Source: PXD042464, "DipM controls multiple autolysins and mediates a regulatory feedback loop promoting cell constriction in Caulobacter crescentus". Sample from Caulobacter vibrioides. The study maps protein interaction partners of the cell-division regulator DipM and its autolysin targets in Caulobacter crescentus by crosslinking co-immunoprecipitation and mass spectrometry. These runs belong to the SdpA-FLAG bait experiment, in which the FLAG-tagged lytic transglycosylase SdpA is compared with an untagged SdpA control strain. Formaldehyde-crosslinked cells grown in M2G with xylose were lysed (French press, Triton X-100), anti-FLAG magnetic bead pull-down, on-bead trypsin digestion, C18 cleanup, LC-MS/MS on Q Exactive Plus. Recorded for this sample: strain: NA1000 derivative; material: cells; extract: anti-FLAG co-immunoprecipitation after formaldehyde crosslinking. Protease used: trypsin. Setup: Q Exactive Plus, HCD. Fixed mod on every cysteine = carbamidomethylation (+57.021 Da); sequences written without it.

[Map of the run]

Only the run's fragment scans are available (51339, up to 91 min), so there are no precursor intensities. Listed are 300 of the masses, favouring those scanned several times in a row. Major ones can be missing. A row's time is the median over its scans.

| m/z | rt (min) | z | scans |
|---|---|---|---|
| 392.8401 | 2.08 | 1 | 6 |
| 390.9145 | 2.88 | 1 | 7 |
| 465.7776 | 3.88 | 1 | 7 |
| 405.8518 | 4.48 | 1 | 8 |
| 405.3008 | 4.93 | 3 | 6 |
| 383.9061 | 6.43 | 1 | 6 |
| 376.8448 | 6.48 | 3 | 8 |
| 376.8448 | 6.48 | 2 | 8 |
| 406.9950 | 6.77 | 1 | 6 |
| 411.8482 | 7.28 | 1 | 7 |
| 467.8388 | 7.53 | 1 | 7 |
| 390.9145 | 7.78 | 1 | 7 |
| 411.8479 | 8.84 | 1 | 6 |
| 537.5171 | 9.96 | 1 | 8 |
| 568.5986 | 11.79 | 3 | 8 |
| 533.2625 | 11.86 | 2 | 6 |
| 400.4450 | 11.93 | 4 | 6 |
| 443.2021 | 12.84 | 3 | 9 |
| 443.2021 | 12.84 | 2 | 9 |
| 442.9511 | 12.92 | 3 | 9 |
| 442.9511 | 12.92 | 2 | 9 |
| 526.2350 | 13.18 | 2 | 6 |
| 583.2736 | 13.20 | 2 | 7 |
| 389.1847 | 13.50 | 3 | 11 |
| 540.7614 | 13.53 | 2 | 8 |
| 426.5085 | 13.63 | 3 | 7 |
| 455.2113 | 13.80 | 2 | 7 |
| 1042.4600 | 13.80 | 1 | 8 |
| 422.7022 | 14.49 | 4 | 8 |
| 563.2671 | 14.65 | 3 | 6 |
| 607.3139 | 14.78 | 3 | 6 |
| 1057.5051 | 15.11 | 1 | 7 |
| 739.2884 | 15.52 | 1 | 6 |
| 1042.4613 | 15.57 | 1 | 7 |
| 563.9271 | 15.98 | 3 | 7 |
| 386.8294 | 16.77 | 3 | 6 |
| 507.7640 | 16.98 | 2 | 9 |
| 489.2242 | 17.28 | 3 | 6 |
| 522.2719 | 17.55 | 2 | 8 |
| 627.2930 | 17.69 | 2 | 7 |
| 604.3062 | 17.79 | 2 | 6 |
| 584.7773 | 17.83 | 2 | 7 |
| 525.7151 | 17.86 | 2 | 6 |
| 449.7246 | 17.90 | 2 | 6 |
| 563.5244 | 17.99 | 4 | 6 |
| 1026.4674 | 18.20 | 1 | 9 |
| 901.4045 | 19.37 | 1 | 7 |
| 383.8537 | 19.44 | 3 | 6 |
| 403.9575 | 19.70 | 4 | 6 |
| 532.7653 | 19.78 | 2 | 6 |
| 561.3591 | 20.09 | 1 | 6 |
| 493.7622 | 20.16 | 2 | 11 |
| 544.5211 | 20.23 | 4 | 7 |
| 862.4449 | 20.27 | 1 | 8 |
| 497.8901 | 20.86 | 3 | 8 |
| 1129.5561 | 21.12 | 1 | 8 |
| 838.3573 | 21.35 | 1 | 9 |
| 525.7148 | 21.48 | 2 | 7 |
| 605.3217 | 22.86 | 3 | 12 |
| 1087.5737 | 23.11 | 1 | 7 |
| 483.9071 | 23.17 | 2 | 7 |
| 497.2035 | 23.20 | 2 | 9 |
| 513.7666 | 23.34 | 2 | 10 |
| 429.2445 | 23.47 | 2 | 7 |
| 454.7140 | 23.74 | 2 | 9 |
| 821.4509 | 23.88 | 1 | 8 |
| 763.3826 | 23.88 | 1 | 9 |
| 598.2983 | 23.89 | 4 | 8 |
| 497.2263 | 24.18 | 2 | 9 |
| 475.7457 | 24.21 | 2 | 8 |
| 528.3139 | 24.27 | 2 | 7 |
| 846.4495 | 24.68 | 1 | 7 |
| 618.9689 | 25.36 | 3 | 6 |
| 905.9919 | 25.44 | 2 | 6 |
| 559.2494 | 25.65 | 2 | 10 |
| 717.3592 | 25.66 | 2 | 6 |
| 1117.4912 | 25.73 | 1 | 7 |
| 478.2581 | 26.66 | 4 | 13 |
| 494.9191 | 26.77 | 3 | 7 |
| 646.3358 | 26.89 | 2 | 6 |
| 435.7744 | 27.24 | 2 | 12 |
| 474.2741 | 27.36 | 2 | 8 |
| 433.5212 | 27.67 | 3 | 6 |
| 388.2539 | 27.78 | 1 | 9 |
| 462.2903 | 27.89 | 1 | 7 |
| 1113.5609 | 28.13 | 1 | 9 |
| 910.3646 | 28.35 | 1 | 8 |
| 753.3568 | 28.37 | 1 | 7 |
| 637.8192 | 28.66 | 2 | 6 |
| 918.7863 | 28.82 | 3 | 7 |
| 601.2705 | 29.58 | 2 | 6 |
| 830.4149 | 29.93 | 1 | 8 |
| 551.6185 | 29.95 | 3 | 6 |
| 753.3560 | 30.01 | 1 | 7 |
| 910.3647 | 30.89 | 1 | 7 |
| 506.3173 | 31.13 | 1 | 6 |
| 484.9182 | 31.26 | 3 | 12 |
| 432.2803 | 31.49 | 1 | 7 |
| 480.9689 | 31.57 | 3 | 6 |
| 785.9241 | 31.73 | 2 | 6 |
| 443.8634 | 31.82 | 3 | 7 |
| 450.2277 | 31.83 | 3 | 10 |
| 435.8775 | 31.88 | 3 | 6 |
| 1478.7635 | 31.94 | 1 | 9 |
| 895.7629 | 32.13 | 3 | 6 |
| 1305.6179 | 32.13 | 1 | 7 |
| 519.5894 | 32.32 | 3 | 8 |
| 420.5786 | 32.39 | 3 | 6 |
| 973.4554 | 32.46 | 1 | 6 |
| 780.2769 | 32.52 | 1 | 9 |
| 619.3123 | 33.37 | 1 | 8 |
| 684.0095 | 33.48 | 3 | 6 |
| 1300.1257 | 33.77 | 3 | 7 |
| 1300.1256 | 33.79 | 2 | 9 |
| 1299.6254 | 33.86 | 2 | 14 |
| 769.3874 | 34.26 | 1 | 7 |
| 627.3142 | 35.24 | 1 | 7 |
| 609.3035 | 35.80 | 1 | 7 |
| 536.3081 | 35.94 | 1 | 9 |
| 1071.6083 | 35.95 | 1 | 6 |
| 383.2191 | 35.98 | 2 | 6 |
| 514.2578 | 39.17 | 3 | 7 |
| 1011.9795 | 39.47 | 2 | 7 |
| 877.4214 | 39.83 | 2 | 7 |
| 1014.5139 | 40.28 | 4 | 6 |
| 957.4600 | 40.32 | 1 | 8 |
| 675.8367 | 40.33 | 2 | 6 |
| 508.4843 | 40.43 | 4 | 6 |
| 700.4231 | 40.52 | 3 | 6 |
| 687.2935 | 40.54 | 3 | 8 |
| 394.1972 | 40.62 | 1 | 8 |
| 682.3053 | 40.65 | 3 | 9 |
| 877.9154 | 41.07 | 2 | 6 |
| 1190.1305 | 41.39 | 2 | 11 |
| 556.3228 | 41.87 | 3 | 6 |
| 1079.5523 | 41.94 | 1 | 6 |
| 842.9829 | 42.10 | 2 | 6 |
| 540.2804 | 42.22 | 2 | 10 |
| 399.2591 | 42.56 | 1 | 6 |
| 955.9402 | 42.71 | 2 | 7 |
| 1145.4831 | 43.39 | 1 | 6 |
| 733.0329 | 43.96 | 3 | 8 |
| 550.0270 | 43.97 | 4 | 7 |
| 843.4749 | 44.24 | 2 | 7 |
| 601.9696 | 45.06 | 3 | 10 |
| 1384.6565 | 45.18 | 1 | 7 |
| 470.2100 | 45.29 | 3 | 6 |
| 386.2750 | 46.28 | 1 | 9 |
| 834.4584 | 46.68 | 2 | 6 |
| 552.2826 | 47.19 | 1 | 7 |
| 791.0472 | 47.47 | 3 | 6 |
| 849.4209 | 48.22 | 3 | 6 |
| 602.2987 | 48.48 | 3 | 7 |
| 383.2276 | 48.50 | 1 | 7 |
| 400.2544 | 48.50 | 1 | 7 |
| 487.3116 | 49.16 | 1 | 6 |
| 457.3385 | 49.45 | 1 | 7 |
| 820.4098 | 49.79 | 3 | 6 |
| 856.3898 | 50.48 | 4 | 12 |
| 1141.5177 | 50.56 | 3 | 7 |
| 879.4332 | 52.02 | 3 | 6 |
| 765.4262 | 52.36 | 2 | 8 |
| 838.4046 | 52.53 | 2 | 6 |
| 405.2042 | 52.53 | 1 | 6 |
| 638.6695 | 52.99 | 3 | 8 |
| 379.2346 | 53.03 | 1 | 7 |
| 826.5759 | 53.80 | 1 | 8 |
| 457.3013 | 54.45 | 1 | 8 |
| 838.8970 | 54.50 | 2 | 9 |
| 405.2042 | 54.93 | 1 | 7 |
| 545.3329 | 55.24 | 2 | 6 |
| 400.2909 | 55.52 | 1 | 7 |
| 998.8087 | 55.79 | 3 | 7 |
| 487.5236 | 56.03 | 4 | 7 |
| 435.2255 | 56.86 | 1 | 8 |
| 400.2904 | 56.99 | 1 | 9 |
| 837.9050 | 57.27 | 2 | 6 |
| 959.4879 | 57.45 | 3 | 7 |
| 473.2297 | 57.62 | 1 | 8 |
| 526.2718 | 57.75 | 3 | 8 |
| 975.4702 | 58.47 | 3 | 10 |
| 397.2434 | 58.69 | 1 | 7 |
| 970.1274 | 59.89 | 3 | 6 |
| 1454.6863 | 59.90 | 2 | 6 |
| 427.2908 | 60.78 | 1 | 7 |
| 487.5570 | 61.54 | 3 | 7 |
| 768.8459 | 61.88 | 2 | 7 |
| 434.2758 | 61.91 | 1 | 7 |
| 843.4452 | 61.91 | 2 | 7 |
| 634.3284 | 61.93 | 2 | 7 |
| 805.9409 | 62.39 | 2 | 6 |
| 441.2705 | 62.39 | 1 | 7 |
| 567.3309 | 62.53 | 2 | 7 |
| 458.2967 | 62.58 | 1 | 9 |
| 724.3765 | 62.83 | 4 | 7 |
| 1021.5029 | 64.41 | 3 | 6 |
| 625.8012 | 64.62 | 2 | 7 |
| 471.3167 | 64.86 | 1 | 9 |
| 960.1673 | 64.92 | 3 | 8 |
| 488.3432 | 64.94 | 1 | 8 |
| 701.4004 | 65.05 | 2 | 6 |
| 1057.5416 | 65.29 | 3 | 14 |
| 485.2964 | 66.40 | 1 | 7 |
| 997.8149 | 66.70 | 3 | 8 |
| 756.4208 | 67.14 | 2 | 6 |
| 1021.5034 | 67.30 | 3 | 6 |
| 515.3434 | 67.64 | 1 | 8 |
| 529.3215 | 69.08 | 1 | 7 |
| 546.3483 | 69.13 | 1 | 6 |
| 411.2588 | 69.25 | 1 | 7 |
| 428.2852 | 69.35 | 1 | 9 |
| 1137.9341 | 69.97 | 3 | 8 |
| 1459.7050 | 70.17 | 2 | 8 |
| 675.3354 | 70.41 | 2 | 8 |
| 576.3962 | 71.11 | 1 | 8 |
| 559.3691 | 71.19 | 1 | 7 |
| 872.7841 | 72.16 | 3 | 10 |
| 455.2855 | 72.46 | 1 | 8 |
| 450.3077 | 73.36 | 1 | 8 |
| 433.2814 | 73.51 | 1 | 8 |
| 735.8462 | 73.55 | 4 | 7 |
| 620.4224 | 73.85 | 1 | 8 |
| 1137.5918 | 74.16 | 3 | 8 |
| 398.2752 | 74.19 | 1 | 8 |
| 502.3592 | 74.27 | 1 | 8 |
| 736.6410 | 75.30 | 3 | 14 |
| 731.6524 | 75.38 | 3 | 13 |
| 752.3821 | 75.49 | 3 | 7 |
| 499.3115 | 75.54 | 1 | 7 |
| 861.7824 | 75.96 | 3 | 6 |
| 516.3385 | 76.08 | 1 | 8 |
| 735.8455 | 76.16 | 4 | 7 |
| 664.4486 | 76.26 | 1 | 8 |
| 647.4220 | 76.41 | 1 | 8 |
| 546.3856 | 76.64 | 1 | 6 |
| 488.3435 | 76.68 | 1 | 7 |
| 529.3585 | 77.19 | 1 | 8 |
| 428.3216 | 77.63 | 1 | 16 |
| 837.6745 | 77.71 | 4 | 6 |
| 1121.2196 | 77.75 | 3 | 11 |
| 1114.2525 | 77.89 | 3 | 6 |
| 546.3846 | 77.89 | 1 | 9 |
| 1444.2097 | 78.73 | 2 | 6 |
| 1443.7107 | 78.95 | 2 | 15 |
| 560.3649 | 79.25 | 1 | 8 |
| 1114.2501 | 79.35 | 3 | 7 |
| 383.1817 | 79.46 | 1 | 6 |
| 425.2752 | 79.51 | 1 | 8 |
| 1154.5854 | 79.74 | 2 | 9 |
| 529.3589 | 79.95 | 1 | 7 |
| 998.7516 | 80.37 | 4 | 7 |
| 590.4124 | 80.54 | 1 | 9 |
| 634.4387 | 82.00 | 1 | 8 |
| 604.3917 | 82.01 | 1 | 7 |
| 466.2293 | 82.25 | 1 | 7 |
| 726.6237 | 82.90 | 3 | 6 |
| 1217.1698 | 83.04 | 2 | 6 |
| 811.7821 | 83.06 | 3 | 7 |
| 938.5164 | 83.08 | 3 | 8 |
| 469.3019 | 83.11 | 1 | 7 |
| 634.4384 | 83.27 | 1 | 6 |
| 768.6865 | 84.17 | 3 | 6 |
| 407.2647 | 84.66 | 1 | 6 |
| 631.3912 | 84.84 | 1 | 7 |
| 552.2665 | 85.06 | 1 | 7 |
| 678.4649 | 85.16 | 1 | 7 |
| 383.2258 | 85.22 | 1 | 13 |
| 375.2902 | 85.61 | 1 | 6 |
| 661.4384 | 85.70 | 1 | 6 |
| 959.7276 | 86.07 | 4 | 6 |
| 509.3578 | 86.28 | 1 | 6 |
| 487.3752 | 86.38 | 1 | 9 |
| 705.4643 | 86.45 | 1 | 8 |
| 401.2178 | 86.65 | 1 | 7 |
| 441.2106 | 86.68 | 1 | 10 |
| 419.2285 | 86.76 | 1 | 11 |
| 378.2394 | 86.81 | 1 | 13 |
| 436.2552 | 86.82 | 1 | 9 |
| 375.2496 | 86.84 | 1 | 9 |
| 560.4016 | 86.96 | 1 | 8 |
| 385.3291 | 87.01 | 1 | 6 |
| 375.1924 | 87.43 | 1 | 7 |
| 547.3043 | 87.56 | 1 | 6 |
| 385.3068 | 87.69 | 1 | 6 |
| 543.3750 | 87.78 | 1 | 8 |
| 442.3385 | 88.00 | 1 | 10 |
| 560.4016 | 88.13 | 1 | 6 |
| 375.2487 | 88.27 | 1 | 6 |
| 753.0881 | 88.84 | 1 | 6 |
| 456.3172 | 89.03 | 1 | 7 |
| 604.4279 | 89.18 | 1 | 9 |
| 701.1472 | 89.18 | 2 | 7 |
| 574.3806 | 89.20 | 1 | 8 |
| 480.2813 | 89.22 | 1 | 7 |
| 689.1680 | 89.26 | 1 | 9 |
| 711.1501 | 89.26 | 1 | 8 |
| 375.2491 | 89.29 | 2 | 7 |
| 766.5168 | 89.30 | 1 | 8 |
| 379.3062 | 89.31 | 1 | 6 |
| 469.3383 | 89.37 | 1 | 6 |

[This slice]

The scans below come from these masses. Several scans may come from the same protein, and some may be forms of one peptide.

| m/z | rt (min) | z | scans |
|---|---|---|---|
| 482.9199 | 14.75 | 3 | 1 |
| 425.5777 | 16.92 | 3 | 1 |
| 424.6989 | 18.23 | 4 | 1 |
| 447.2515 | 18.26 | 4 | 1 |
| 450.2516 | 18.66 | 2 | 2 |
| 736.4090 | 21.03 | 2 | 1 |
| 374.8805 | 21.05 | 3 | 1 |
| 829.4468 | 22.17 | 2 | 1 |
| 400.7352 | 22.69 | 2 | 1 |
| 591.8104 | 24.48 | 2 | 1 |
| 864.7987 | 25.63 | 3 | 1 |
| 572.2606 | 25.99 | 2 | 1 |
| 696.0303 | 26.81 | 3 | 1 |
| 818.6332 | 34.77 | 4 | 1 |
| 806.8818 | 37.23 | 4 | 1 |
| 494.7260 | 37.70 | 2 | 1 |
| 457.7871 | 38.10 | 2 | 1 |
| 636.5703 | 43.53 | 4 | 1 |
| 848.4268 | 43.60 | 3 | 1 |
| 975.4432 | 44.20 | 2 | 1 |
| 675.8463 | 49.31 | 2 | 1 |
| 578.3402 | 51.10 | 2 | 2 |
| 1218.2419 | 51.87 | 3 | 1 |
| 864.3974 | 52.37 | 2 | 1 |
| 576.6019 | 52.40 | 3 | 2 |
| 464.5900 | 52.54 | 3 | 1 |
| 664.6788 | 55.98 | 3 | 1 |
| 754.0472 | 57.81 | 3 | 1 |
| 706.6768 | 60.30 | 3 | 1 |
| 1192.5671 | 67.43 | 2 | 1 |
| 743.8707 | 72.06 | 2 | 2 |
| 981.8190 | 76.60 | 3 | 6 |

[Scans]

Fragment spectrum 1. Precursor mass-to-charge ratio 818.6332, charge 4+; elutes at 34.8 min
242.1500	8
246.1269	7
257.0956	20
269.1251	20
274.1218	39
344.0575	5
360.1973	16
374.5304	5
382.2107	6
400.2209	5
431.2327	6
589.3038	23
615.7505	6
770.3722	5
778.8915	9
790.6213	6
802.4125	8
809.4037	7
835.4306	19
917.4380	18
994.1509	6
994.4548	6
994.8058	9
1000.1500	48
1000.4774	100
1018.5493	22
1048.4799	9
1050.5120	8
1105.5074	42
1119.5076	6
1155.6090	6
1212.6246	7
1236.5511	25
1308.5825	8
Peak annotations: y10 at 1018.5493, y11 at 1155.6090, y12 at 1212.6246, y15 2+ at 778.8915, y16 2+ at 835.4306, y20 2+ at 1050.5120, y27 3+ at 1000.1500, b2 at 274.1218, b6 at 770.3722, a2 at 246.1269, y27 3+ M+1 at 1000.4774
Putative peptide: ICPQDRLCEGNCVIEQSGHGTVTIGSVER (high)
Protein: Glutamate synthase (NADPH) small chain GltD (gltD, A0A0H3CCY2)
Likely also present: GALSAMGMDNVSAAGAGR, 2+, precursor 818.39. Ions: b3 at 242.1500, y4 at 360.1973, b5 at 400.2209, y7 at 589.3038, y9 at 802.4125, y11 at 1048.4799, y12 at 1105.5074, y13 at 1236.5511

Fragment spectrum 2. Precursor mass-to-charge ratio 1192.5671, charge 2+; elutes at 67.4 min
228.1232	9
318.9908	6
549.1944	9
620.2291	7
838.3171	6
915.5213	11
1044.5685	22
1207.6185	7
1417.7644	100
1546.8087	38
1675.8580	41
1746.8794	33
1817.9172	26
Peak annotations: y9 at 915.5213, y10 at 1044.5685, y11 at 1207.6185, y13 at 1417.7644, y14 at 1546.8087, y15 at 1675.8580, y16 at 1746.8794, y17 at 1817.9172, b9 at 838.3171, b6-H2O at 549.1944, b7-H2O at 620.2291
Putative peptide: SSDGGYAAEEPLYEAEASLGVLR (high)
Protein: NAD-specific glutamate dehydrogenase GdhZ (gdhZ, A0A0H3C571)

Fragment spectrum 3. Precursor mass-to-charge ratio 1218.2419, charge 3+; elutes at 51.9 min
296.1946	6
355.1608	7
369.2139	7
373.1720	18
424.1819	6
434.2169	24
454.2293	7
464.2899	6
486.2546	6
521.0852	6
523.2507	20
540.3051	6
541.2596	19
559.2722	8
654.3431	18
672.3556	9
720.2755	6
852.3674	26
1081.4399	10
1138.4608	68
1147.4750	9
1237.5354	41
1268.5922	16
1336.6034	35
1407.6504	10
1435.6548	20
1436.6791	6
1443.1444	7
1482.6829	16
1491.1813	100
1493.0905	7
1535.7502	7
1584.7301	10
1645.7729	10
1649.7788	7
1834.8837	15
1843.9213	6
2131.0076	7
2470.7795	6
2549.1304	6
Peak annotations: y3 at 434.2169, y7 at 852.3674, y10 at 1081.4399, y11 at 1138.4608, y12 at 1237.5354, y13 at 1336.6034, y14 at 1435.6548, y16 at 1649.7788, y18 at 1834.8837, y29 2+ at 1491.1813, b5 at 486.2546, b7 at 672.3556, y21-H2O at 2131.0076, y29-NH3 2+ at 1482.6829, b3-H2O at 296.1946, b7-H2O at 654.3431, internal SLGD at 373.1720
Putative peptide: LSLGDSVPAYDSGELNAEGKDVVVVGGGDTAMDCVR (high)
Protein: Glutamate synthase (NADPH) small chain GltD (gltD, A0A0H3CCY2)

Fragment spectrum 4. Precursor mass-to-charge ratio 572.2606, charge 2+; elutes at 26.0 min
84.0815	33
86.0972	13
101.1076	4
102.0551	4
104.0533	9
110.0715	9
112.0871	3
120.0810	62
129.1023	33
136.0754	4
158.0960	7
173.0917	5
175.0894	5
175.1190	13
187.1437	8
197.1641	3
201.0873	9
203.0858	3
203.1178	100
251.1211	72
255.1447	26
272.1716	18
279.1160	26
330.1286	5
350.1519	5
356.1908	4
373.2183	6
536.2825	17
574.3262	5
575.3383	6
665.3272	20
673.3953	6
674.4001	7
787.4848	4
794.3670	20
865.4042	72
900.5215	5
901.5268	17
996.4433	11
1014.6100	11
Peak annotations: y1 at 175.1190, y2 at 272.1716, y3 at 373.2183, y4 at 536.2825, y5 at 665.3272, y6 at 794.3670, y7 at 865.4042, y8 at 996.4433, b2 at 279.1160, b3 at 350.1519, y2-NH3 at 255.1447, y3-NH3 at 356.1908, a2 at 251.1211, internal AE-CO at 173.0917, internal MA-CO at 175.0894, internal AE at 201.0873, internal MA at 203.0858, internal AEE at 330.1286, imm(E) at 102.0551, imm(M) at 104.0533, imm(R-NH3) at 112.0871, imm(F) at 120.0810, imm(Y) at 136.0754
Putative peptide: FMAEEYTPR (very high)
Protein: Conserved hypothetical cytosolic protein (CCNA_01109, A0A0H3C8N6)

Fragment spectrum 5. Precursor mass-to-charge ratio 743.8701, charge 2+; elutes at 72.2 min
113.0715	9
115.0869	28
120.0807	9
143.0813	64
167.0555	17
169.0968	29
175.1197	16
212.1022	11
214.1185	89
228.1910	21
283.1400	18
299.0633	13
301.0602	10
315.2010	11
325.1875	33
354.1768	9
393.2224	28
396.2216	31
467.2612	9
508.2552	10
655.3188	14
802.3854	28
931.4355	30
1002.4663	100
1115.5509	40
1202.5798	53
Peak annotations: y1 at 175.1197, y3 at 393.2224, y4 at 508.2552, y5 at 655.3188, y6 at 802.3854, y7 at 931.4355, y8 at 1002.4663, y9 at 1115.5509, y10 at 1202.5798, b2 at 143.0813, b3 at 214.1185, b5-H2O at 354.1768, b6-H2O at 467.2612, a2 at 115.0869, imm(F) at 120.0807
Putative peptide: AAAASLAEFFDFAR (very high)
Protein: NAD-specific glutamate dehydrogenase GdhZ (gdhZ, A0A0H3C571)

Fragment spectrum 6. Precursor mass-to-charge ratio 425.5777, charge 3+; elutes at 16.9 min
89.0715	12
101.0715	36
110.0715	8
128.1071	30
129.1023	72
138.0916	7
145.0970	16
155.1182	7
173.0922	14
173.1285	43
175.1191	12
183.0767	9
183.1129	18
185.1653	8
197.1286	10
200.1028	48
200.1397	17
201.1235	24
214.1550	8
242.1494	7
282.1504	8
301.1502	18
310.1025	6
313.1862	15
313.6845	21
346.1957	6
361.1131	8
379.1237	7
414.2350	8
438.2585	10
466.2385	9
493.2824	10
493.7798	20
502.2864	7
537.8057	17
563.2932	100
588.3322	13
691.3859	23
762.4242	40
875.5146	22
Peak annotations: y1 at 175.1191, y4 at 466.2385, y5 at 563.2932, y5 2+ at 282.1504, y6 at 691.3859, y6 2+ at 346.1957, y7 at 762.4242, y8 at 875.5146, y8 2+ at 438.2585, y9 2+ at 502.2864, y10 2+ at 537.8057, y11 2+ at 588.3322, b2 at 201.1235, y9-NH3 2+ at 493.7798, b2-H2O at 183.1129, a2 at 173.1285, internal TA-CO at 145.0970, internal TA at 173.0922, internal AQ at 200.1028, internal AK at 200.1397, internal QL-CO at 214.1550, internal QL at 242.1494, internal TAQ at 301.1502, internal AQL at 313.1862, internal TAQL at 414.2350, imm(Q) at 101.0715
Putative peptide: VTAQLAKPYAGR (very high)
Protein: ATP synthase gamma chain (atpG, B8H5I1)

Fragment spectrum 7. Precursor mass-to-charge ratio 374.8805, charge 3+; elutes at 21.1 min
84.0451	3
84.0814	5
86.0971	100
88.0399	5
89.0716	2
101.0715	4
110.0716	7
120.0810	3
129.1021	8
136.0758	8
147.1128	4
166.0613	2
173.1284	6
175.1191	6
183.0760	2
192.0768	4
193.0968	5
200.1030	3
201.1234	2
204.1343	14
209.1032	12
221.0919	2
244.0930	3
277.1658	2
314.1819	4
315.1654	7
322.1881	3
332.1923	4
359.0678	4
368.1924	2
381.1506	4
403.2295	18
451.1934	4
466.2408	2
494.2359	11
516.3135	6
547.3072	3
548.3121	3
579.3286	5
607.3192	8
Peak annotations: y1 at 147.1128, y2 at 204.1343, y3 at 332.1923, y4 at 403.2295, y5 at 516.3135, b2 at 209.1032, b3 at 322.1881, b5 at 494.2359, b6 at 607.3192, y1-H2O at 129.1021, y3-H2O at 314.1819, y3-NH3 at 315.1654, a5 at 466.2408, a6 at 579.3286, internal AQ at 200.1030, imm(Q-NH3) at 84.0451, imm(K-NH3) at 84.0814, imm(L/I) at 86.0971, imm(D) at 88.0399, imm(Q) at 101.0715, imm(H) at 110.0716
Putative peptide: AHIDGLIAQGK (very high)
Protein: ATP synthase gamma chain (atpG, B8H5I1)

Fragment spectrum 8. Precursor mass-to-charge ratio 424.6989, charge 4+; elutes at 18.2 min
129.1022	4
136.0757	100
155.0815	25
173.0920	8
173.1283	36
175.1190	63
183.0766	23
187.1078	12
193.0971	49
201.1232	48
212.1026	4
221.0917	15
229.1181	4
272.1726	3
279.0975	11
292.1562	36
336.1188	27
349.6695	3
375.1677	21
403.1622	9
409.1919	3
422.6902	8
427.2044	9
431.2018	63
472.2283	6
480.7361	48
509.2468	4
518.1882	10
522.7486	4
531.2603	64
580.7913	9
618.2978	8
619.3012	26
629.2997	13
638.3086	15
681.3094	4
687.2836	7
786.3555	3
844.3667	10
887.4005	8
Peak annotations: y1 at 175.1190, y3 at 427.2044, y4 2+ at 292.1562, y5 2+ at 349.6695, y6 2+ at 431.2018, y7 2+ at 480.7361, y8 2+ at 531.2603, y9 2+ at 580.7913, y10 2+ at 638.3086, y3-H2O at 409.1919, y5-NH3 at 681.3094, y6-NH3 at 844.3667, y6-NH3 2+ at 422.6902, y8-NH3 2+ at 522.7486, y10-H2O 2+ at 629.2997, b2-H2O at 183.0766, b4-H2O at 403.1622, b5-H2O at 518.1882, a2 at 173.0920, internal VT-CO at 173.1283, internal GY-CO at 193.0971, internal VT at 201.1232, internal GY at 221.0917, internal YD at 279.0975, internal GYD at 336.1188, imm(Y) at 136.0757
Putative peptide: EAGYDVTVYDRHDR (very high)
Protein: Glutamate synthase (NADPH) small chain GltD (gltD, A0A0H3CCY2)

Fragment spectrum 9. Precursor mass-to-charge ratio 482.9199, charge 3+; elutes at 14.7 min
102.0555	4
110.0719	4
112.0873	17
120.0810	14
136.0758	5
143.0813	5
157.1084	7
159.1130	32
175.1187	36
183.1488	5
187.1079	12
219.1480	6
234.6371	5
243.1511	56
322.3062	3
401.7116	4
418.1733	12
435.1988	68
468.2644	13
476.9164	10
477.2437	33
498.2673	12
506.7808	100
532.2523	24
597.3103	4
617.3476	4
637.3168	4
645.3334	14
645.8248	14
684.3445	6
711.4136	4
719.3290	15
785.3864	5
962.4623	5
Peak annotations: y1 at 175.1187, y4 2+ at 243.1511, y7 2+ at 401.7116, y9 2+ at 506.7808, y11 2+ at 645.8248, b3 at 435.1988, b4 at 532.2523, b5 at 645.3334, b8 at 962.4623, y1-H2O at 157.1084, y4-NH3 at 468.2644, y4-NH3 2+ at 234.6371, y5-NH3 at 597.3103, y6-NH3 at 684.3445, y7-NH3 at 785.3864, y9-NH3 2+ at 498.2673, y11-NH3 2+ at 637.3168, b3-NH3 at 418.1733, parent-H2O 3+ at 476.9164, parent-NH3 3+ at 477.2437, imm(E) at 102.0555, imm(R-NH3) at 112.0873, imm(Y) at 136.0758
Putative peptide: RYDPLTSEGPRR (very high)
Protein: TonB1 protein (tonB1, A0A0H3C912)

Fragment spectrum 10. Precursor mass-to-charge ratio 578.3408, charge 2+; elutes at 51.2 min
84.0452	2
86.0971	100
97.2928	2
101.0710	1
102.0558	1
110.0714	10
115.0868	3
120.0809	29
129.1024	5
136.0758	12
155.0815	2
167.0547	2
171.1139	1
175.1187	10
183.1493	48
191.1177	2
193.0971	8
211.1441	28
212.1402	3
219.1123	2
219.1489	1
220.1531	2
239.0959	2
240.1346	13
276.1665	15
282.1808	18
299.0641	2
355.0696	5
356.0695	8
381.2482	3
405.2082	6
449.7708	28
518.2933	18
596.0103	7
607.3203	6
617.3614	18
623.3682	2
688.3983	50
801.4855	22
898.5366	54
Peak annotations: y1 at 175.1187, y2 at 276.1665, y3 at 405.2082, y4 at 518.2933, y5 at 617.3614, y6 at 688.3983, y7 at 801.4855, y8 at 898.5366, y8 2+ at 449.7708, b3-H2O at 240.1346, internal AV at 171.1139, internal LP-CO at 183.1493, internal LP at 211.1441, internal PLA at 282.1808, internal PLAV at 381.2482, imm(E-H2O) at 84.0452, imm(L/I) at 86.0971, imm(E) at 102.0558
Putative peptide: GSLPLAVLETR (very high)
Protein: Conserved hypothetical cytosolic protein (CCNA_01109, A0A0H3C8N6)

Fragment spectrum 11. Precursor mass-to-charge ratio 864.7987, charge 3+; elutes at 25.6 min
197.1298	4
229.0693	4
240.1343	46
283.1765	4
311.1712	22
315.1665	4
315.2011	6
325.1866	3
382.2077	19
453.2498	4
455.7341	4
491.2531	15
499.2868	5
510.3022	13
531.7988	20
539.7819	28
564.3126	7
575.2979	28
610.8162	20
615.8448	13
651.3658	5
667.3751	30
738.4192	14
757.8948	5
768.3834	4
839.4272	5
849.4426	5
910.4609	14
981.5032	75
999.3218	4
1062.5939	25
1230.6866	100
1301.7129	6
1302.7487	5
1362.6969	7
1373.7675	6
Peak annotations: y3 at 315.2011, y5 at 499.2868, y7 at 667.3751, y8 at 738.4192, y11 at 1062.5939, y11 2+ at 531.7988, y13 at 1230.6866, y13 2+ at 615.8448, y14 at 1301.7129, y14 2+ at 651.3658, b8 at 768.3834, b9 at 839.4272, b10 at 910.4609, b10 2+ at 455.7341, b11 at 981.5032, b11 2+ at 491.2531, b12 2+ at 539.7819, b13 2+ at 575.2979, b14 2+ at 610.8162, b16 at 1362.6969, y7-H2O 2+ at 325.1866, y9-NH3 at 849.4426, internal PV at 197.1298, internal PAA at 240.1343, internal PAAA at 311.1712, internal PAAAA at 382.2077, internal PAPVQA at 564.3126
Putative peptide: AAEAEKPAAAAPAAAAPAPVQAPAPSPAK (very high)
Protein: Uncharacterized protein (CCNA_00729, A0A0H3C7N4)

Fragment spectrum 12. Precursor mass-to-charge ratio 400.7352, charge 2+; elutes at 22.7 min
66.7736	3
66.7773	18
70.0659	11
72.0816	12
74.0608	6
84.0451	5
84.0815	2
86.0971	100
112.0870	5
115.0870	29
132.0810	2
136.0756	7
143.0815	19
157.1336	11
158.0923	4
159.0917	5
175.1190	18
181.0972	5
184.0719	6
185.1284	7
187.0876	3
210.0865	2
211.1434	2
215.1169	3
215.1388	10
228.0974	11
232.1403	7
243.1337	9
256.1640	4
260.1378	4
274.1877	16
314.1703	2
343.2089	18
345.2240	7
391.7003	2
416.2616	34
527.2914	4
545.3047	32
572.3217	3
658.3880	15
Peak annotations: y1 at 175.1190, y2 at 232.1403, y3 at 345.2240, y4 at 416.2616, y5 at 545.3047, y6 at 658.3880, b2 at 143.0815, b3 at 256.1640, y1-NH3 at 158.0923, y2-NH3 at 215.1169, y5-H2O at 527.2914, a2 at 115.0870, internal AL-CO at 157.1336, internal AL at 185.1284, internal LE-CO at 215.1388, internal LE at 243.1337, internal ALE at 314.1703, imm(E-H2O) at 84.0451, imm(L/I) at 86.0971, imm(R-NH3) at 112.0870
Putative peptide: AALEALGR (very high)
Protein: Microsomal dipeptidase (CCNA_02832, A0A0H3CAT8)

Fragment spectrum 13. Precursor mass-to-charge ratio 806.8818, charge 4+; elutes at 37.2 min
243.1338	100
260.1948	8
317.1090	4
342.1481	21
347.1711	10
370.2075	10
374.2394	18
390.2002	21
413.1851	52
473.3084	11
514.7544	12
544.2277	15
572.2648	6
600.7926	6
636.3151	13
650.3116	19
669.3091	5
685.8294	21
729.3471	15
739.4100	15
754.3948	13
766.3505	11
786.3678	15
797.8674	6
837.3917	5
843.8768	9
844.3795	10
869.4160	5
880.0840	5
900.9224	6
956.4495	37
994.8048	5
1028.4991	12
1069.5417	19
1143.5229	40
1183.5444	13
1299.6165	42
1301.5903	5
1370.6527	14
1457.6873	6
Peak annotations: y2 at 260.1948, y3 at 374.2394, y4 at 473.3084, y6 at 739.4100, y6 2+ at 370.2075, y9 at 1028.4991, y9 2+ at 514.7544, y10 at 1143.5229, y10 2+ at 572.2648, y12 at 1299.6165, y12 2+ at 650.3116, y13 at 1370.6527, y13 2+ at 685.8294, y14 at 1457.6873, y14 2+ at 729.3471, y15 2+ at 786.3678, y16 2+ at 843.8768, y29 3+ at 994.8048, b2 at 243.1338, b3 at 390.2002, b13-NH3 2+ at 669.3091, internal DNS at 317.1090, internal FAQ at 347.1711, y16 2+ M+1 at 844.3795
Putative peptide: IEFAQAGGHINTDAIDNSAGVDSSDHEVNIK (high)
Protein: NAD-specific glutamate dehydrogenase GdhZ (gdhZ, A0A0H3C571)

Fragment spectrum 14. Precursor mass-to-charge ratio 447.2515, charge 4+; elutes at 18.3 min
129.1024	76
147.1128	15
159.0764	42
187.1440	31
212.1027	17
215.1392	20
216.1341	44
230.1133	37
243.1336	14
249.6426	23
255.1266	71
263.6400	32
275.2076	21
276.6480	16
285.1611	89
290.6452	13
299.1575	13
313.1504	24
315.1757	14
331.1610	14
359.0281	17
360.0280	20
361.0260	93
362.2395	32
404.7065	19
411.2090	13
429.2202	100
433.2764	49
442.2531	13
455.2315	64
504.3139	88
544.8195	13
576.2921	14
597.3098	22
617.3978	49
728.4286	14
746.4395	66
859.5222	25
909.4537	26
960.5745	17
Peak annotations: y1 at 147.1128, y2 at 275.2076, y3 at 362.2395, y4 at 433.2764, y5 at 504.3139, y6 at 617.3978, y7 at 746.4395, y8 at 859.5222, y9 at 960.5745, y11 2+ at 544.8195, b2 at 159.0764, b3 at 315.1757, b4 at 429.2202, b5 2+ at 263.6400, b6 at 597.3098, b6 2+ at 299.1575, y1-H2O at 129.1024, y7-H2O at 728.4286, b4-H2O at 411.2090, b5-NH3 2+ at 255.1266, b6-NH3 2+ at 290.6452, b9-H2O 2+ at 404.7065, b10-H2O at 909.4537, b10-H2O 2+ at 455.2315, b12-H2O 2+ at 576.2921, internal TI-CO at 187.1440, internal NP at 212.1027, internal TI at 215.1392, internal SK at 216.1341, internal ATG at 230.1133, internal IE at 243.1336, internal TGAT at 331.1610
Putative peptide: TGRNPATGATIEIAASKK (very high)
Protein: DNA-binding protein HU (CCNA_02416, A0A0H3CAE3)

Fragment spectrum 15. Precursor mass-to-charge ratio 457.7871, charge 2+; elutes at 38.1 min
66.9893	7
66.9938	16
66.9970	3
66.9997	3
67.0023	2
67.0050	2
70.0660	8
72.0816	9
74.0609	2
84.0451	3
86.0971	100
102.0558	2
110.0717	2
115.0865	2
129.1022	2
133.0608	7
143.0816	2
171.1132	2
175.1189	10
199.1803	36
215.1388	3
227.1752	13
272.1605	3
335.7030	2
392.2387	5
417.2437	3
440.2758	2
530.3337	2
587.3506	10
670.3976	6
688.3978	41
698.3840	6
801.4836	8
Peak annotations: y1 at 175.1189, y3 at 417.2437, y4 at 530.3337, y5 at 587.3506, y6 at 688.3978, y7 at 801.4836, b2 at 227.1752, y7-H2O 2+ at 392.2387, a2 at 199.1803, internal GI at 171.1132, internal LT at 215.1388, internal LTG at 272.1605, imm(T) at 74.0609, imm(E-H2O) at 84.0451, imm(L/I) at 86.0971, imm(E) at 102.0558
Putative peptide: ILTGILER (very high)
Protein: NAD-specific glutamate dehydrogenase GdhZ (gdhZ, A0A0H3C571)

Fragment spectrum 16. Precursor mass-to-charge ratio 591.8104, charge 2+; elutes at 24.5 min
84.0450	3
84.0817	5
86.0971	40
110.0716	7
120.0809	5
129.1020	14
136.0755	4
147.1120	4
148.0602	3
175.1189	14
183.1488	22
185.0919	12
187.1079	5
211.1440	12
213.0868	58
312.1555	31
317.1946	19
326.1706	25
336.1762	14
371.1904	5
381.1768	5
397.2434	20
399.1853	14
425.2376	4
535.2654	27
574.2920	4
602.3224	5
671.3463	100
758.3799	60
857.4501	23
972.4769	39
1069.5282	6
Peak annotations: y1 at 175.1189, y3 at 317.1946, y6 at 574.2920, y7 at 671.3463, y7 2+ at 336.1762, y8 at 758.3799, y9 at 857.4501, y10 at 972.4769, y11 at 1069.5282, y11 2+ at 535.2654, b2 at 211.1440, b3 at 326.1706, b4 at 425.2376, a2 at 183.1488, a4 at 397.2434, internal SP at 185.0919, internal VS at 187.1079, internal PD at 213.0868, internal PDV at 312.1555, internal PDVS at 399.1853, imm(L/I) at 86.0971
Putative peptide: LPDVSPAADAAR (very high)
Protein: Conserved hypothetical cytosolic protein (CCNA_01109, A0A0H3C8N6)

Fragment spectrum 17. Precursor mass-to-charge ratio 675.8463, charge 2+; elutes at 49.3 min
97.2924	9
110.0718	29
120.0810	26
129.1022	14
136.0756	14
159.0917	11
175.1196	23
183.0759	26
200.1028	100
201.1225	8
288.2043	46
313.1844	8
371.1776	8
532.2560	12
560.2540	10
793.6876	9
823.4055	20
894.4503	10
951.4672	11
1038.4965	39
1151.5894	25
Peak annotations: y1 at 175.1196, y2 at 288.2043, y7 at 823.4055, y8 at 894.4503, y9 at 951.4672, y10 at 1038.4965, y11 at 1151.5894, b2 at 200.1028, b3 at 313.1844, b2-NH3 at 183.0759, internal LS at 201.1225, imm(F) at 120.0810
Putative peptide: AQLSGAFAAMDLR (very high)
Protein: Uncharacterized protein (CCNA_00729, A0A0H3C7N4)

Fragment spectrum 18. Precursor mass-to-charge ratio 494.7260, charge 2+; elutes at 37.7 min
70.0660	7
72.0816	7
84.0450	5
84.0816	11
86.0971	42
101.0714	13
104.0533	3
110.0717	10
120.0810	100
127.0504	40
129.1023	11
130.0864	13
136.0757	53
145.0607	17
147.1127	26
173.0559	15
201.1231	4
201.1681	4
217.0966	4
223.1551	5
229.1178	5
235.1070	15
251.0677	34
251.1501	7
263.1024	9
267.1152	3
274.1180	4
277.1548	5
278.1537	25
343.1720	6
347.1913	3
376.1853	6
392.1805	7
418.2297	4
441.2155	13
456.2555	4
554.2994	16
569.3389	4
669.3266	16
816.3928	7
Peak annotations: y1 at 147.1127, y2 at 278.1537, y3 at 441.2155, y4 at 554.2994, y5 at 669.3266, y6 at 816.3928, b2 at 173.0559, y1-H2O at 129.1023, y1-NH3 at 130.0864, a2 at 145.0607, internal DL-CO at 201.1231, internal DL at 229.1178, internal DF-CO at 235.1070, internal DF at 263.1024, internal LY at 277.1548, internal FDL at 376.1853, internal DLY at 392.1805, imm(K-NH3) at 84.0816, imm(L/I) at 86.0971, imm(M) at 104.0533, imm(F) at 120.0810, imm(Y) at 136.0757
Putative peptide: GDFDLYMK (very high)
Protein: Microsomal dipeptidase (CCNA_02832, A0A0H3CAT8)

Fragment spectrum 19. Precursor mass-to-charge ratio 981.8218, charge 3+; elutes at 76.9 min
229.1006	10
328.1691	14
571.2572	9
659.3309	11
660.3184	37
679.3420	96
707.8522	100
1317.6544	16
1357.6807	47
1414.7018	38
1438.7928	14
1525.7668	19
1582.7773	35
Peak annotations: none
Putative peptide: unknown

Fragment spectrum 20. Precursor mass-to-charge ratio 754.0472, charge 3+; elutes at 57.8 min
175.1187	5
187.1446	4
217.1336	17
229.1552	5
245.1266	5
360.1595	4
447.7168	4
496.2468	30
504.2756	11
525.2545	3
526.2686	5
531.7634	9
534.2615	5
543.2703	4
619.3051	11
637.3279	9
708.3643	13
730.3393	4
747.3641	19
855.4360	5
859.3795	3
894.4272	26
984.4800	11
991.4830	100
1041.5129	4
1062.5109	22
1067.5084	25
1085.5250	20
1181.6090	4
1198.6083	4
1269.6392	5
Peak annotations: y1 at 175.1187, y4 at 504.2756, y5 at 619.3051, y6 at 747.3641, y7 at 894.4272, y7 2+ at 447.7168, y8 at 991.4830, y8 2+ at 496.2468, y9 at 1062.5109, y9 2+ at 531.7634, b6 at 637.3279, b7 at 708.3643, b8 at 855.4360, b9 at 984.4800, b10 at 1085.5250, b10 2+ at 543.2703, b11 at 1198.6083, b12 at 1269.6392, y6-NH3 at 730.3393, b10-H2O at 1067.5084, b10-H2O 2+ at 534.2615, internal PF-CO at 217.1336, internal PF at 245.1266
Putative peptide: GLSEHLAFETIAPFQDESLR (very high)
Protein: Glutathione S-transferase (CCNA_00146, A0A0H3C3W1)

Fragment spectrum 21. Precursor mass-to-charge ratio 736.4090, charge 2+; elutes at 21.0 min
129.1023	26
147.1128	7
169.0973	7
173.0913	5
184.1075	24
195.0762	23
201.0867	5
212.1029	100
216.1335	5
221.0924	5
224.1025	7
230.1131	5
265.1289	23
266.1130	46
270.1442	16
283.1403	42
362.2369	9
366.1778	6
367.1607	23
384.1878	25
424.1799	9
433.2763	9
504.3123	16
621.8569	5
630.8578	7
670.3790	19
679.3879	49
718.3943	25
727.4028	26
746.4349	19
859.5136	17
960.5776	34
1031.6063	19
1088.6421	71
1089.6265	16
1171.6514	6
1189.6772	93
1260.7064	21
Compared with scan 14, this peptide measures about 314.17 Da lighter. The peaks in common include scan 14's y1, y3, y4, y5, y7, y8 and y9. Moved by the same mass: that scan's b6 to 283.1403 (b3 here).
Peak annotations: y1 at 147.1128, y3 at 362.2369, y4 at 433.2763, y5 at 504.3123, y7 at 746.4349, y8 at 859.5136, y9 at 960.5776, y10 at 1031.6063, y11 at 1088.6421, y12 at 1189.6772, y13 at 1260.7064, y13 2+ at 630.8578, y14 2+ at 679.3879, b2 at 212.1029, b3 at 283.1403, b4 at 384.1878, y1-H2O at 129.1023, y12-H2O at 1171.6514, y13-H2O 2+ at 621.8569, y14-H2O 2+ at 670.3790, b2-NH3 at 195.0762, b3-H2O at 265.1289, b3-NH3 at 266.1130, b4-H2O at 366.1778, b4-NH3 at 367.1607, b5-NH3 at 424.1799, a2 at 184.1075, parent-H2O 2+ at 727.4028, internal PA at 169.0973, internal AT at 173.0913, internal SK at 216.1335, internal ATG at 230.1131, internal PAT at 270.1442
Putative peptide: NPATGATIEIAASKK (very high)
Protein: DNA-binding protein HU (CCNA_02416, A0A0H3CAE3)

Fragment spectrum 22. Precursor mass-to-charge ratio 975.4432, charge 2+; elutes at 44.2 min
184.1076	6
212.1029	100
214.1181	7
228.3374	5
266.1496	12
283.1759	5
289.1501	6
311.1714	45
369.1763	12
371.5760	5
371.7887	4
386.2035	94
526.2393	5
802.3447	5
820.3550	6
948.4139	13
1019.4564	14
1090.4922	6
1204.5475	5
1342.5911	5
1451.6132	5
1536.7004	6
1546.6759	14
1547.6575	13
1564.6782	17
Peak annotations: y3 at 289.1501, y4 at 386.2035, b7 at 820.3550, b8 at 948.4139, b9 at 1019.4564, b10 at 1090.4922, b11 at 1204.5475, b13 at 1451.6132, b14 at 1564.6782, y4-NH3 at 369.1763, b5-H2O at 526.2393, b7-H2O at 802.3447, b14-H2O at 1546.6759, b14-NH3 at 1547.6575, internal PN-CO at 184.1076, internal PN at 212.1029, internal NV at 214.1181, internal PNV at 311.1714
Putative peptide: SFHTAFEQAANCSIPNVG (high)
Protein: Uncharacterized protein (CCNA_01533, A0A0H3C7L3)

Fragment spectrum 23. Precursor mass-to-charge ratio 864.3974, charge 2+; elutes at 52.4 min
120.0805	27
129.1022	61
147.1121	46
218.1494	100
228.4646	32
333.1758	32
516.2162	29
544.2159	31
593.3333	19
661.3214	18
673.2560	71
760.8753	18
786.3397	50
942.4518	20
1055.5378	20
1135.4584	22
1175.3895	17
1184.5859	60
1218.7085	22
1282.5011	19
Peak annotations: y1 at 147.1121, y2 at 218.1494, y3 at 333.1758, y5 at 593.3333, y8 at 942.4518, y9 at 1055.5378, y10 at 1184.5859, y11 2+ at 661.3214, b5 at 544.2159, b6 at 673.2560, b7 at 786.3397, b10 at 1135.4584, y1-H2O at 129.1022, a5 at 516.2162, imm(F) at 120.0805
Putative peptide: SGDFHEIYADFIDAK (very high)
Protein: Glutamate synthase (NADPH) small chain GltD (gltD, A0A0H3CCY2)

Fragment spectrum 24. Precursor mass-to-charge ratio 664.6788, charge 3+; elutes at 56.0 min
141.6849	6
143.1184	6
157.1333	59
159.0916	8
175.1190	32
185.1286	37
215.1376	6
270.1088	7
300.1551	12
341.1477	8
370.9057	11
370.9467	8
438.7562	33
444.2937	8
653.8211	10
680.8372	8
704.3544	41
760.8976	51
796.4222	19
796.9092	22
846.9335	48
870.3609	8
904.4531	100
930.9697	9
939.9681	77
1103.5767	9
Peak annotations: y1 at 175.1190, y4 at 444.2937, y7 2+ at 438.7562, y11 2+ at 704.3544, y12 2+ at 760.8976, y13 2+ at 796.4222, y14 2+ at 846.9335, y15 2+ at 904.4531, y16 2+ at 939.9681, b2 at 185.1286, b3 at 300.1551, y16-H2O 2+ at 930.9697, a2 at 157.1333, internal LT at 215.1376, imm(W) at 159.0916
Putative peptide: IADTALTWEDRFEAVVR (very high)
Protein: NAD-specific glutamate dehydrogenase GdhZ (gdhZ, A0A0H3C571)

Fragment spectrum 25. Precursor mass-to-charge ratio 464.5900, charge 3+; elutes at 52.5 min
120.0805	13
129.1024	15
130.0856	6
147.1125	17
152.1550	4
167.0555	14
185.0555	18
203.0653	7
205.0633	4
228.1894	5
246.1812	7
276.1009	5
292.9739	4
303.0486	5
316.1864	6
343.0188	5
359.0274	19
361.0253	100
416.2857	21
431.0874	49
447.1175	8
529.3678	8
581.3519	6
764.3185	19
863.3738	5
Peak annotations: y1 at 147.1125, y2 at 246.1812, y4 at 416.2857, y5 at 529.3678, y10 2+ at 581.3519, b6 at 764.3185, y1-H2O at 129.1024, y1-NH3 at 130.0856, a2 at 203.0653, imm(F) at 120.0805
Putative peptide: DDFRTEVLGLVK (very high)
Protein: NAD-specific glutamate dehydrogenase GdhZ (gdhZ, A0A0H3C571)

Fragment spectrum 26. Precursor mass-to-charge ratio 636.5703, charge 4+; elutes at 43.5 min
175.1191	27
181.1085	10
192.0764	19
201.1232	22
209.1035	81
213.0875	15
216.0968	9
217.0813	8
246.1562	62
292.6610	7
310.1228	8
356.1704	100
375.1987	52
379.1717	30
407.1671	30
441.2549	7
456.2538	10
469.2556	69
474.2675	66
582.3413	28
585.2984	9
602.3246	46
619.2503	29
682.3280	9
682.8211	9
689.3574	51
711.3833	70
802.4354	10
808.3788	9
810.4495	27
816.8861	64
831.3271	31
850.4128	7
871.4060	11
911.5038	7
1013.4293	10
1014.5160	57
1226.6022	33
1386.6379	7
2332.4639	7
Peak annotations: y1 at 175.1191, y2 at 246.1562, y3 at 375.1987, y4 at 474.2675, y5 at 602.3246, y6 at 689.3574, y7 at 802.4354, y9 at 1014.5160, y11 at 1226.6022, y12 2+ at 682.3280, y15 2+ at 816.8861, b2 at 209.1035, b3 at 356.1704, b4 at 469.2556, b5 at 582.3413, b6 at 711.3833, b7 at 810.4495, b8 at 911.5038, b8 2+ at 456.2538, b16 2+ at 871.4060, y5-NH3 at 585.2984, y5-H2O 2+ at 292.6610, y15-NH3 2+ at 808.3788, a2 at 181.1085, internal VT at 201.1232, internal PD at 213.0875, internal SQ at 216.0968, internal PGDH at 407.1671, internal PGDHPD at 619.2503
Putative peptide: AHFIIEVTPGDHPDPDLSQVEAR (very high)
Protein: NAD-specific glutamate dehydrogenase GdhZ (gdhZ, A0A0H3C571)

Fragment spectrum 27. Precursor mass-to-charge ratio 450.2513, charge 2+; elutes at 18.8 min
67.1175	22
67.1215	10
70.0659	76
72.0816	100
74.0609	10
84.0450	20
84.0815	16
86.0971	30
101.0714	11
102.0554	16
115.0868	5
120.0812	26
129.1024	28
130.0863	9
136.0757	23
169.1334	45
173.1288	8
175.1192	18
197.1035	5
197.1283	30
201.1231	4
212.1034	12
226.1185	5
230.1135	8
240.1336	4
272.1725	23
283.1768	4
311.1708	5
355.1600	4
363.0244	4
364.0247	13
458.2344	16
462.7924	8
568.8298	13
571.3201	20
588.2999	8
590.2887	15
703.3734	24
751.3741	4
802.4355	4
Peak annotations: y1 at 175.1192, y2 at 272.1725, y4 at 458.2344, y5 at 571.3201, b3 at 230.1135, b3-H2O at 212.1034, b4-H2O at 311.1708, a2 at 101.0714, internal TV-CO at 173.1288, internal TV at 201.1231, imm(P) at 70.0659, imm(V) at 72.0816, imm(T) at 74.0609, imm(E-H2O) at 84.0450, imm(L/I) at 86.0971, imm(E) at 102.0554
Putative peptide: GATVLGEPR (very high)
Protein: Methylmalonyl CoA epimerase (CCNA_02011, A0A0H3C7Z1)

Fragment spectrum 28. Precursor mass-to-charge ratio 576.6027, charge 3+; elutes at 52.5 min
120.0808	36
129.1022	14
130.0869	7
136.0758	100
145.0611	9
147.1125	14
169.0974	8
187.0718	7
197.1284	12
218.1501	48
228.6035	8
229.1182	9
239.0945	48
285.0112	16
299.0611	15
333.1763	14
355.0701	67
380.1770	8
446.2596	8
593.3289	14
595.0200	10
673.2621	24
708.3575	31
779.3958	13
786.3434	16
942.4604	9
Same neutral mass as scan 23, in a different charge state and at about the same time. Shared peaks include that scan's b6, b7, y1, y2, y3, y5 and y8.
Peak annotations: y1 at 147.1125, y2 at 218.1501, y3 at 333.1763, y4 at 446.2596, y5 at 593.3289, y6 at 708.3575, y7 at 779.3958, y8 at 942.4604, b2 at 145.0611, b6 at 673.2621, b7 at 786.3434, y1-H2O at 129.1022, y1-NH3 at 130.0869, internal AD at 187.0718, internal ID at 229.1182, imm(F) at 120.0808, imm(Y) at 136.0758
Putative peptide: SGDFHEIYADFIDAK (very high)
Protein: Glutamate synthase (NADPH) small chain GltD (gltD, A0A0H3CCY2)

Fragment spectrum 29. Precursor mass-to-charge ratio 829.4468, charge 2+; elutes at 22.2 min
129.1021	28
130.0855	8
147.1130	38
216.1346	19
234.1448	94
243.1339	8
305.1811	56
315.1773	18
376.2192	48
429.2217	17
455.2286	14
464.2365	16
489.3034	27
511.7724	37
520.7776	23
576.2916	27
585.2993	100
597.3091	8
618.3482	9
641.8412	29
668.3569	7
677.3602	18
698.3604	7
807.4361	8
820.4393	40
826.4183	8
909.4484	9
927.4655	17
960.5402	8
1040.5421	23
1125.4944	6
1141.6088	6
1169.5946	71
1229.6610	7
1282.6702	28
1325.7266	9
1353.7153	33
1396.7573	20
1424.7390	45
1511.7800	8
Relative to scan 14, the neutral mass is about 128.10 Da lighter. The peaks in common include scan 14's b3, b4, b6 and y1. Moved by the same mass: that scan's y3 to 234.1448 (y2 here), y4 to 305.1811 (y3 here), y5 to 376.2192 (y4 here), y6 to 489.3034 (y5 here), y7 to 618.3482 (y6 here).
Peak annotations: y1 at 147.1130, y2 at 234.1448, y3 at 305.1811, y4 at 376.2192, y5 at 489.3034, y6 at 618.3482, y10 at 960.5402, y13 at 1229.6610, b3 at 315.1773, b4 at 429.2217, b6 at 597.3091, b7 at 698.3604, b9 at 826.4183, b10 at 927.4655, b10 2+ at 464.2365, b11 at 1040.5421, b11 2+ at 520.7776, b12 at 1169.5946, b12 2+ at 585.2993, b13 at 1282.6702, b13 2+ at 641.8412, b14 at 1353.7153, b14 2+ at 677.3602, b15 at 1424.7390, b16 at 1511.7800, y1-H2O at 129.1021, y1-NH3 at 130.0855, y2-H2O at 216.1346, b10-H2O at 909.4484, b10-H2O 2+ at 455.2286, b11-H2O 2+ at 511.7724, b12-H2O 2+ at 576.2916, b14-H2O 2+ at 668.3569, a14 at 1325.7266, a15 at 1396.7573, parent-H2O 2+ at 820.4393, internal IE at 243.1339
Putative peptide: TGRNPATGATIEIAASK (very high)
Protein: DNA-binding protein HU (CCNA_02416, A0A0H3CAE3)

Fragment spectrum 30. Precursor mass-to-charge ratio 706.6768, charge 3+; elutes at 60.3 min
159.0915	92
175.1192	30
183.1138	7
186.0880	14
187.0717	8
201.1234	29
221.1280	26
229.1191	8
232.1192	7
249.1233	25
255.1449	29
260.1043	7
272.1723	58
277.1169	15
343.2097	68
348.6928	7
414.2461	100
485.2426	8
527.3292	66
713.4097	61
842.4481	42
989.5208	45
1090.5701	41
Peak annotations: y1 at 175.1192, y2 at 272.1723, y3 at 343.2097, y4 at 414.2461, y5 at 527.3292, y6 at 713.4097, y7 at 842.4481, y8 at 989.5208, y9 at 1090.5701, b2 at 229.1191, y2-NH3 at 255.1449, y6-NH3 2+ at 348.6928, a2 at 201.1234, internal AN at 186.0880, internal EG at 187.0717, internal TF-CO at 221.1280, internal TF at 249.1233, internal FE at 277.1169, imm(W) at 159.0915
Putative peptide: EVANAEEEGVTFEWLAAPR (very high)
Protein: Glutamate synthase (NADPH) small chain GltD (gltD, A0A0H3CCY2)

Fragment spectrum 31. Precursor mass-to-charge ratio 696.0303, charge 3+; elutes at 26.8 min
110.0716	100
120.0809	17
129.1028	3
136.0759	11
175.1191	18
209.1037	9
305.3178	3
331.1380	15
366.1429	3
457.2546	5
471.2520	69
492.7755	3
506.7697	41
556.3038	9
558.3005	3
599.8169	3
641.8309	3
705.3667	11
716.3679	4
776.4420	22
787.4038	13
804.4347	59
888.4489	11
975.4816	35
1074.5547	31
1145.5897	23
Peak annotations: y1 at 175.1191, y6 at 716.3679, y7 at 787.4038, y8 at 888.4489, y9 at 975.4816, y10 at 1074.5547, y11 at 1145.5897, y12 2+ at 641.8309, b6 at 558.3005, b7 at 705.3667, b8 at 804.4347, b9 2+ at 471.2520, b10 2+ at 506.7697, b11 2+ at 556.3038, b12 2+ at 599.8169, a8 at 776.4420, internal HA at 209.1037, imm(H) at 110.0716, imm(F) at 120.0809
Putative peptide: RGVSTGFVHAVSTAQAVQDR (very high)
Protein: Conserved hypothetical cytosolic protein (CCNA_01109, A0A0H3C8N6)

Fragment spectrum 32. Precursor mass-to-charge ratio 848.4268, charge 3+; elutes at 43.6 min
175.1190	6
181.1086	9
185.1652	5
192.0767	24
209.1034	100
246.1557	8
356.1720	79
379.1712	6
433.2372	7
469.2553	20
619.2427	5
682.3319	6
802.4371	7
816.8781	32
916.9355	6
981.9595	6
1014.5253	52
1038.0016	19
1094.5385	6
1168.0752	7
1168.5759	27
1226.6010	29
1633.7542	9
The same neutral mass as scan 26, in a different charge state and at about the same time. Recurring here: scan 26's b4, y1, y2, y7, y9, y11, y12 2+ and y15 2+.
Peak annotations: y1 at 175.1190, y2 at 246.1557, y7 at 802.4371, y9 at 1014.5253, y11 at 1226.6010, y12 2+ at 682.3319, y15 2+ at 816.8781, y17 2+ at 916.9355, y19 2+ at 1038.0016, y20 2+ at 1094.5385, y21 2+ at 1168.0752, b2 at 209.1034, b3 at 356.1720, b4 at 469.2553, a2 at 181.1086, internal PGDHPD at 619.2427
Putative peptide: AHFIIEVTPGDHPDPDLSQVEAR (very high)
Protein: NAD-specific glutamate dehydrogenase GdhZ (gdhZ, A0A0H3C571)

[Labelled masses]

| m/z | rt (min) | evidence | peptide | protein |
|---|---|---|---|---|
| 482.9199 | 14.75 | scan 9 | RYDPLTSEGPRR | tonB1 |
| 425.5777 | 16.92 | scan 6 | VTAQLAKPYAGR | atpG |
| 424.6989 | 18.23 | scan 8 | EAGYDVTVYDRHDR | gltD |
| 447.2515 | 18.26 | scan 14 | TGRNPATGATIEIAASKK | DNA-binding protein HU (A0A0H3CAE3) |
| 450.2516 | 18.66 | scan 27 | GATVLGEPR | Methylmalonyl CoA epimerase (A0A0H3C7Z1) |
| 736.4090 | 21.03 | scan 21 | NPATGATIEIAASKK | DNA-binding protein HU (A0A0H3CAE3) |
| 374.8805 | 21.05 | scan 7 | AHIDGLIAQGK | atpG |
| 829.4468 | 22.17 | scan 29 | TGRNPATGATIEIAASK | DNA-binding protein HU (A0A0H3CAE3) |
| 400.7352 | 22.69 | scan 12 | AALEALGR | Microsomal dipeptidase (A0A0H3CAT8) |
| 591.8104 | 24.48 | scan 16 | LPDVSPAADAAR | Conserved hypothetical cytosolic protein (A0A0H3C8N6) |
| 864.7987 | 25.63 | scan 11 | AAEAEKPAAAAPAAAAPAPVQAPAPSPAK | Uncharacterized protein (A0A0H3C7N4) |
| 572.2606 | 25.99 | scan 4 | FMAEEYTPR | Conserved hypothetical cytosolic protein (A0A0H3C8N6) |
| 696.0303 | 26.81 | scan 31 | RGVSTGFVHAVSTAQAVQDR | Conserved hypothetical cytosolic protein (A0A0H3C8N6) |
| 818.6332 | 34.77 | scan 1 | ICPQDRLCEGNCVIEQSGHGTVTIGSVER | gltD |
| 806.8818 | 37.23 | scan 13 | IEFAQAGGHINTDAIDNSAGVDSSDHEVNIK | gdhZ |
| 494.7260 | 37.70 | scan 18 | GDFDLYMK | Microsomal dipeptidase (A0A0H3CAT8) |
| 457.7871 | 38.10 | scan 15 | ILTGILER | gdhZ |
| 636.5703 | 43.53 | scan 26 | AHFIIEVTPGDHPDPDLSQVEAR | gdhZ |
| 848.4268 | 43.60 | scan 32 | AHFIIEVTPGDHPDPDLSQVEAR | gdhZ |
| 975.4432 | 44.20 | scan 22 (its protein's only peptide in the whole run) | SFHTAFEQAANCSIPNVG | Uncharacterized protein (A0A0H3C7L3) (rests on one peptide) |
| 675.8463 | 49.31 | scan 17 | AQLSGAFAAMDLR | Uncharacterized protein (A0A0H3C7N4) |
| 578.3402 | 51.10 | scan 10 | GSLPLAVLETR | Conserved hypothetical cytosolic protein (A0A0H3C8N6) |
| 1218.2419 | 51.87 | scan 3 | LSLGDSVPAYDSGELNAEGKDVVVVGGGDTAMDCVR | gltD |
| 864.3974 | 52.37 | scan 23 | SGDFHEIYADFIDAK | gltD |
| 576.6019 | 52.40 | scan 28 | SGDFHEIYADFIDAK | gltD |
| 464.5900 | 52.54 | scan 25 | DDFRTEVLGLVK | gdhZ |
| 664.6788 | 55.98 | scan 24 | IADTALTWEDRFEAVVR | gdhZ |
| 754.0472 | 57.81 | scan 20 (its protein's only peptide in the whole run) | GLSEHLAFETIAPFQDESLR | Glutathione S-transferase (A0A0H3C3W1) (rests on one peptide) |
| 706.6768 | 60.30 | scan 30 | EVANAEEEGVTFEWLAAPR | gltD |
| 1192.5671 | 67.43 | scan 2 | SSDGGYAAEEPLYEAEASLGVLR | gdhZ |
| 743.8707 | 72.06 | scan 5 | AAAASLAEFFDFAR | gdhZ |
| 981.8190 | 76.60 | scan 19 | unlabelled | - |

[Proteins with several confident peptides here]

- Scans 1, 3, 8, 23, 28 and 30: 5 peptides of Glutamate synthase (NADPH) small chain GltD (gltD, A0A0H3CCY2). These scans cover residues 25-39, 97-125, 168-181, 271-306 and 333-351 of its 481 residues.
- Scans 2, 5, 13, 15, 24, 25, 26 and 32: 7 peptides of NAD-specific glutamate dehydrogenase GdhZ (gdhZ, A0A0H3C571). These scans cover residues 54-67, 221-243, 447-486, 811-822 and 1137-1175 of its 1607 residues.
- Scans 4, 10, 16 and 31: 4 peptides of Conserved hypothetical cytosolic protein (CCNA_01109, A0A0H3C8N6). These scans cover residues 61-72, 170-189, 244-252 and 566-576 of its 596 residues.
- Scans 6 and 7: 2 peptides of ATP synthase gamma chain (atpG, B8H5I1). These scans cover residues 103-113 and 124-135 of its 291 residues.
- Scans 11 and 17: 2 peptides of Uncharacterized protein (CCNA_00729, A0A0H3C7N4). These scans cover residues 155-183 and 320-332 of its 434 residues.
- Scans 12 and 18: 2 peptides of Microsomal dipeptidase (CCNA_02832, A0A0H3CAT8). These scans cover residues 301-308 and 339-346 of its 422 residues.
- Scans 14, 21 and 29: 3 peptides of DNA-binding protein HU (CCNA_02416, A0A0H3CAE3). These scans cover residues 60-77 of its 92 residues.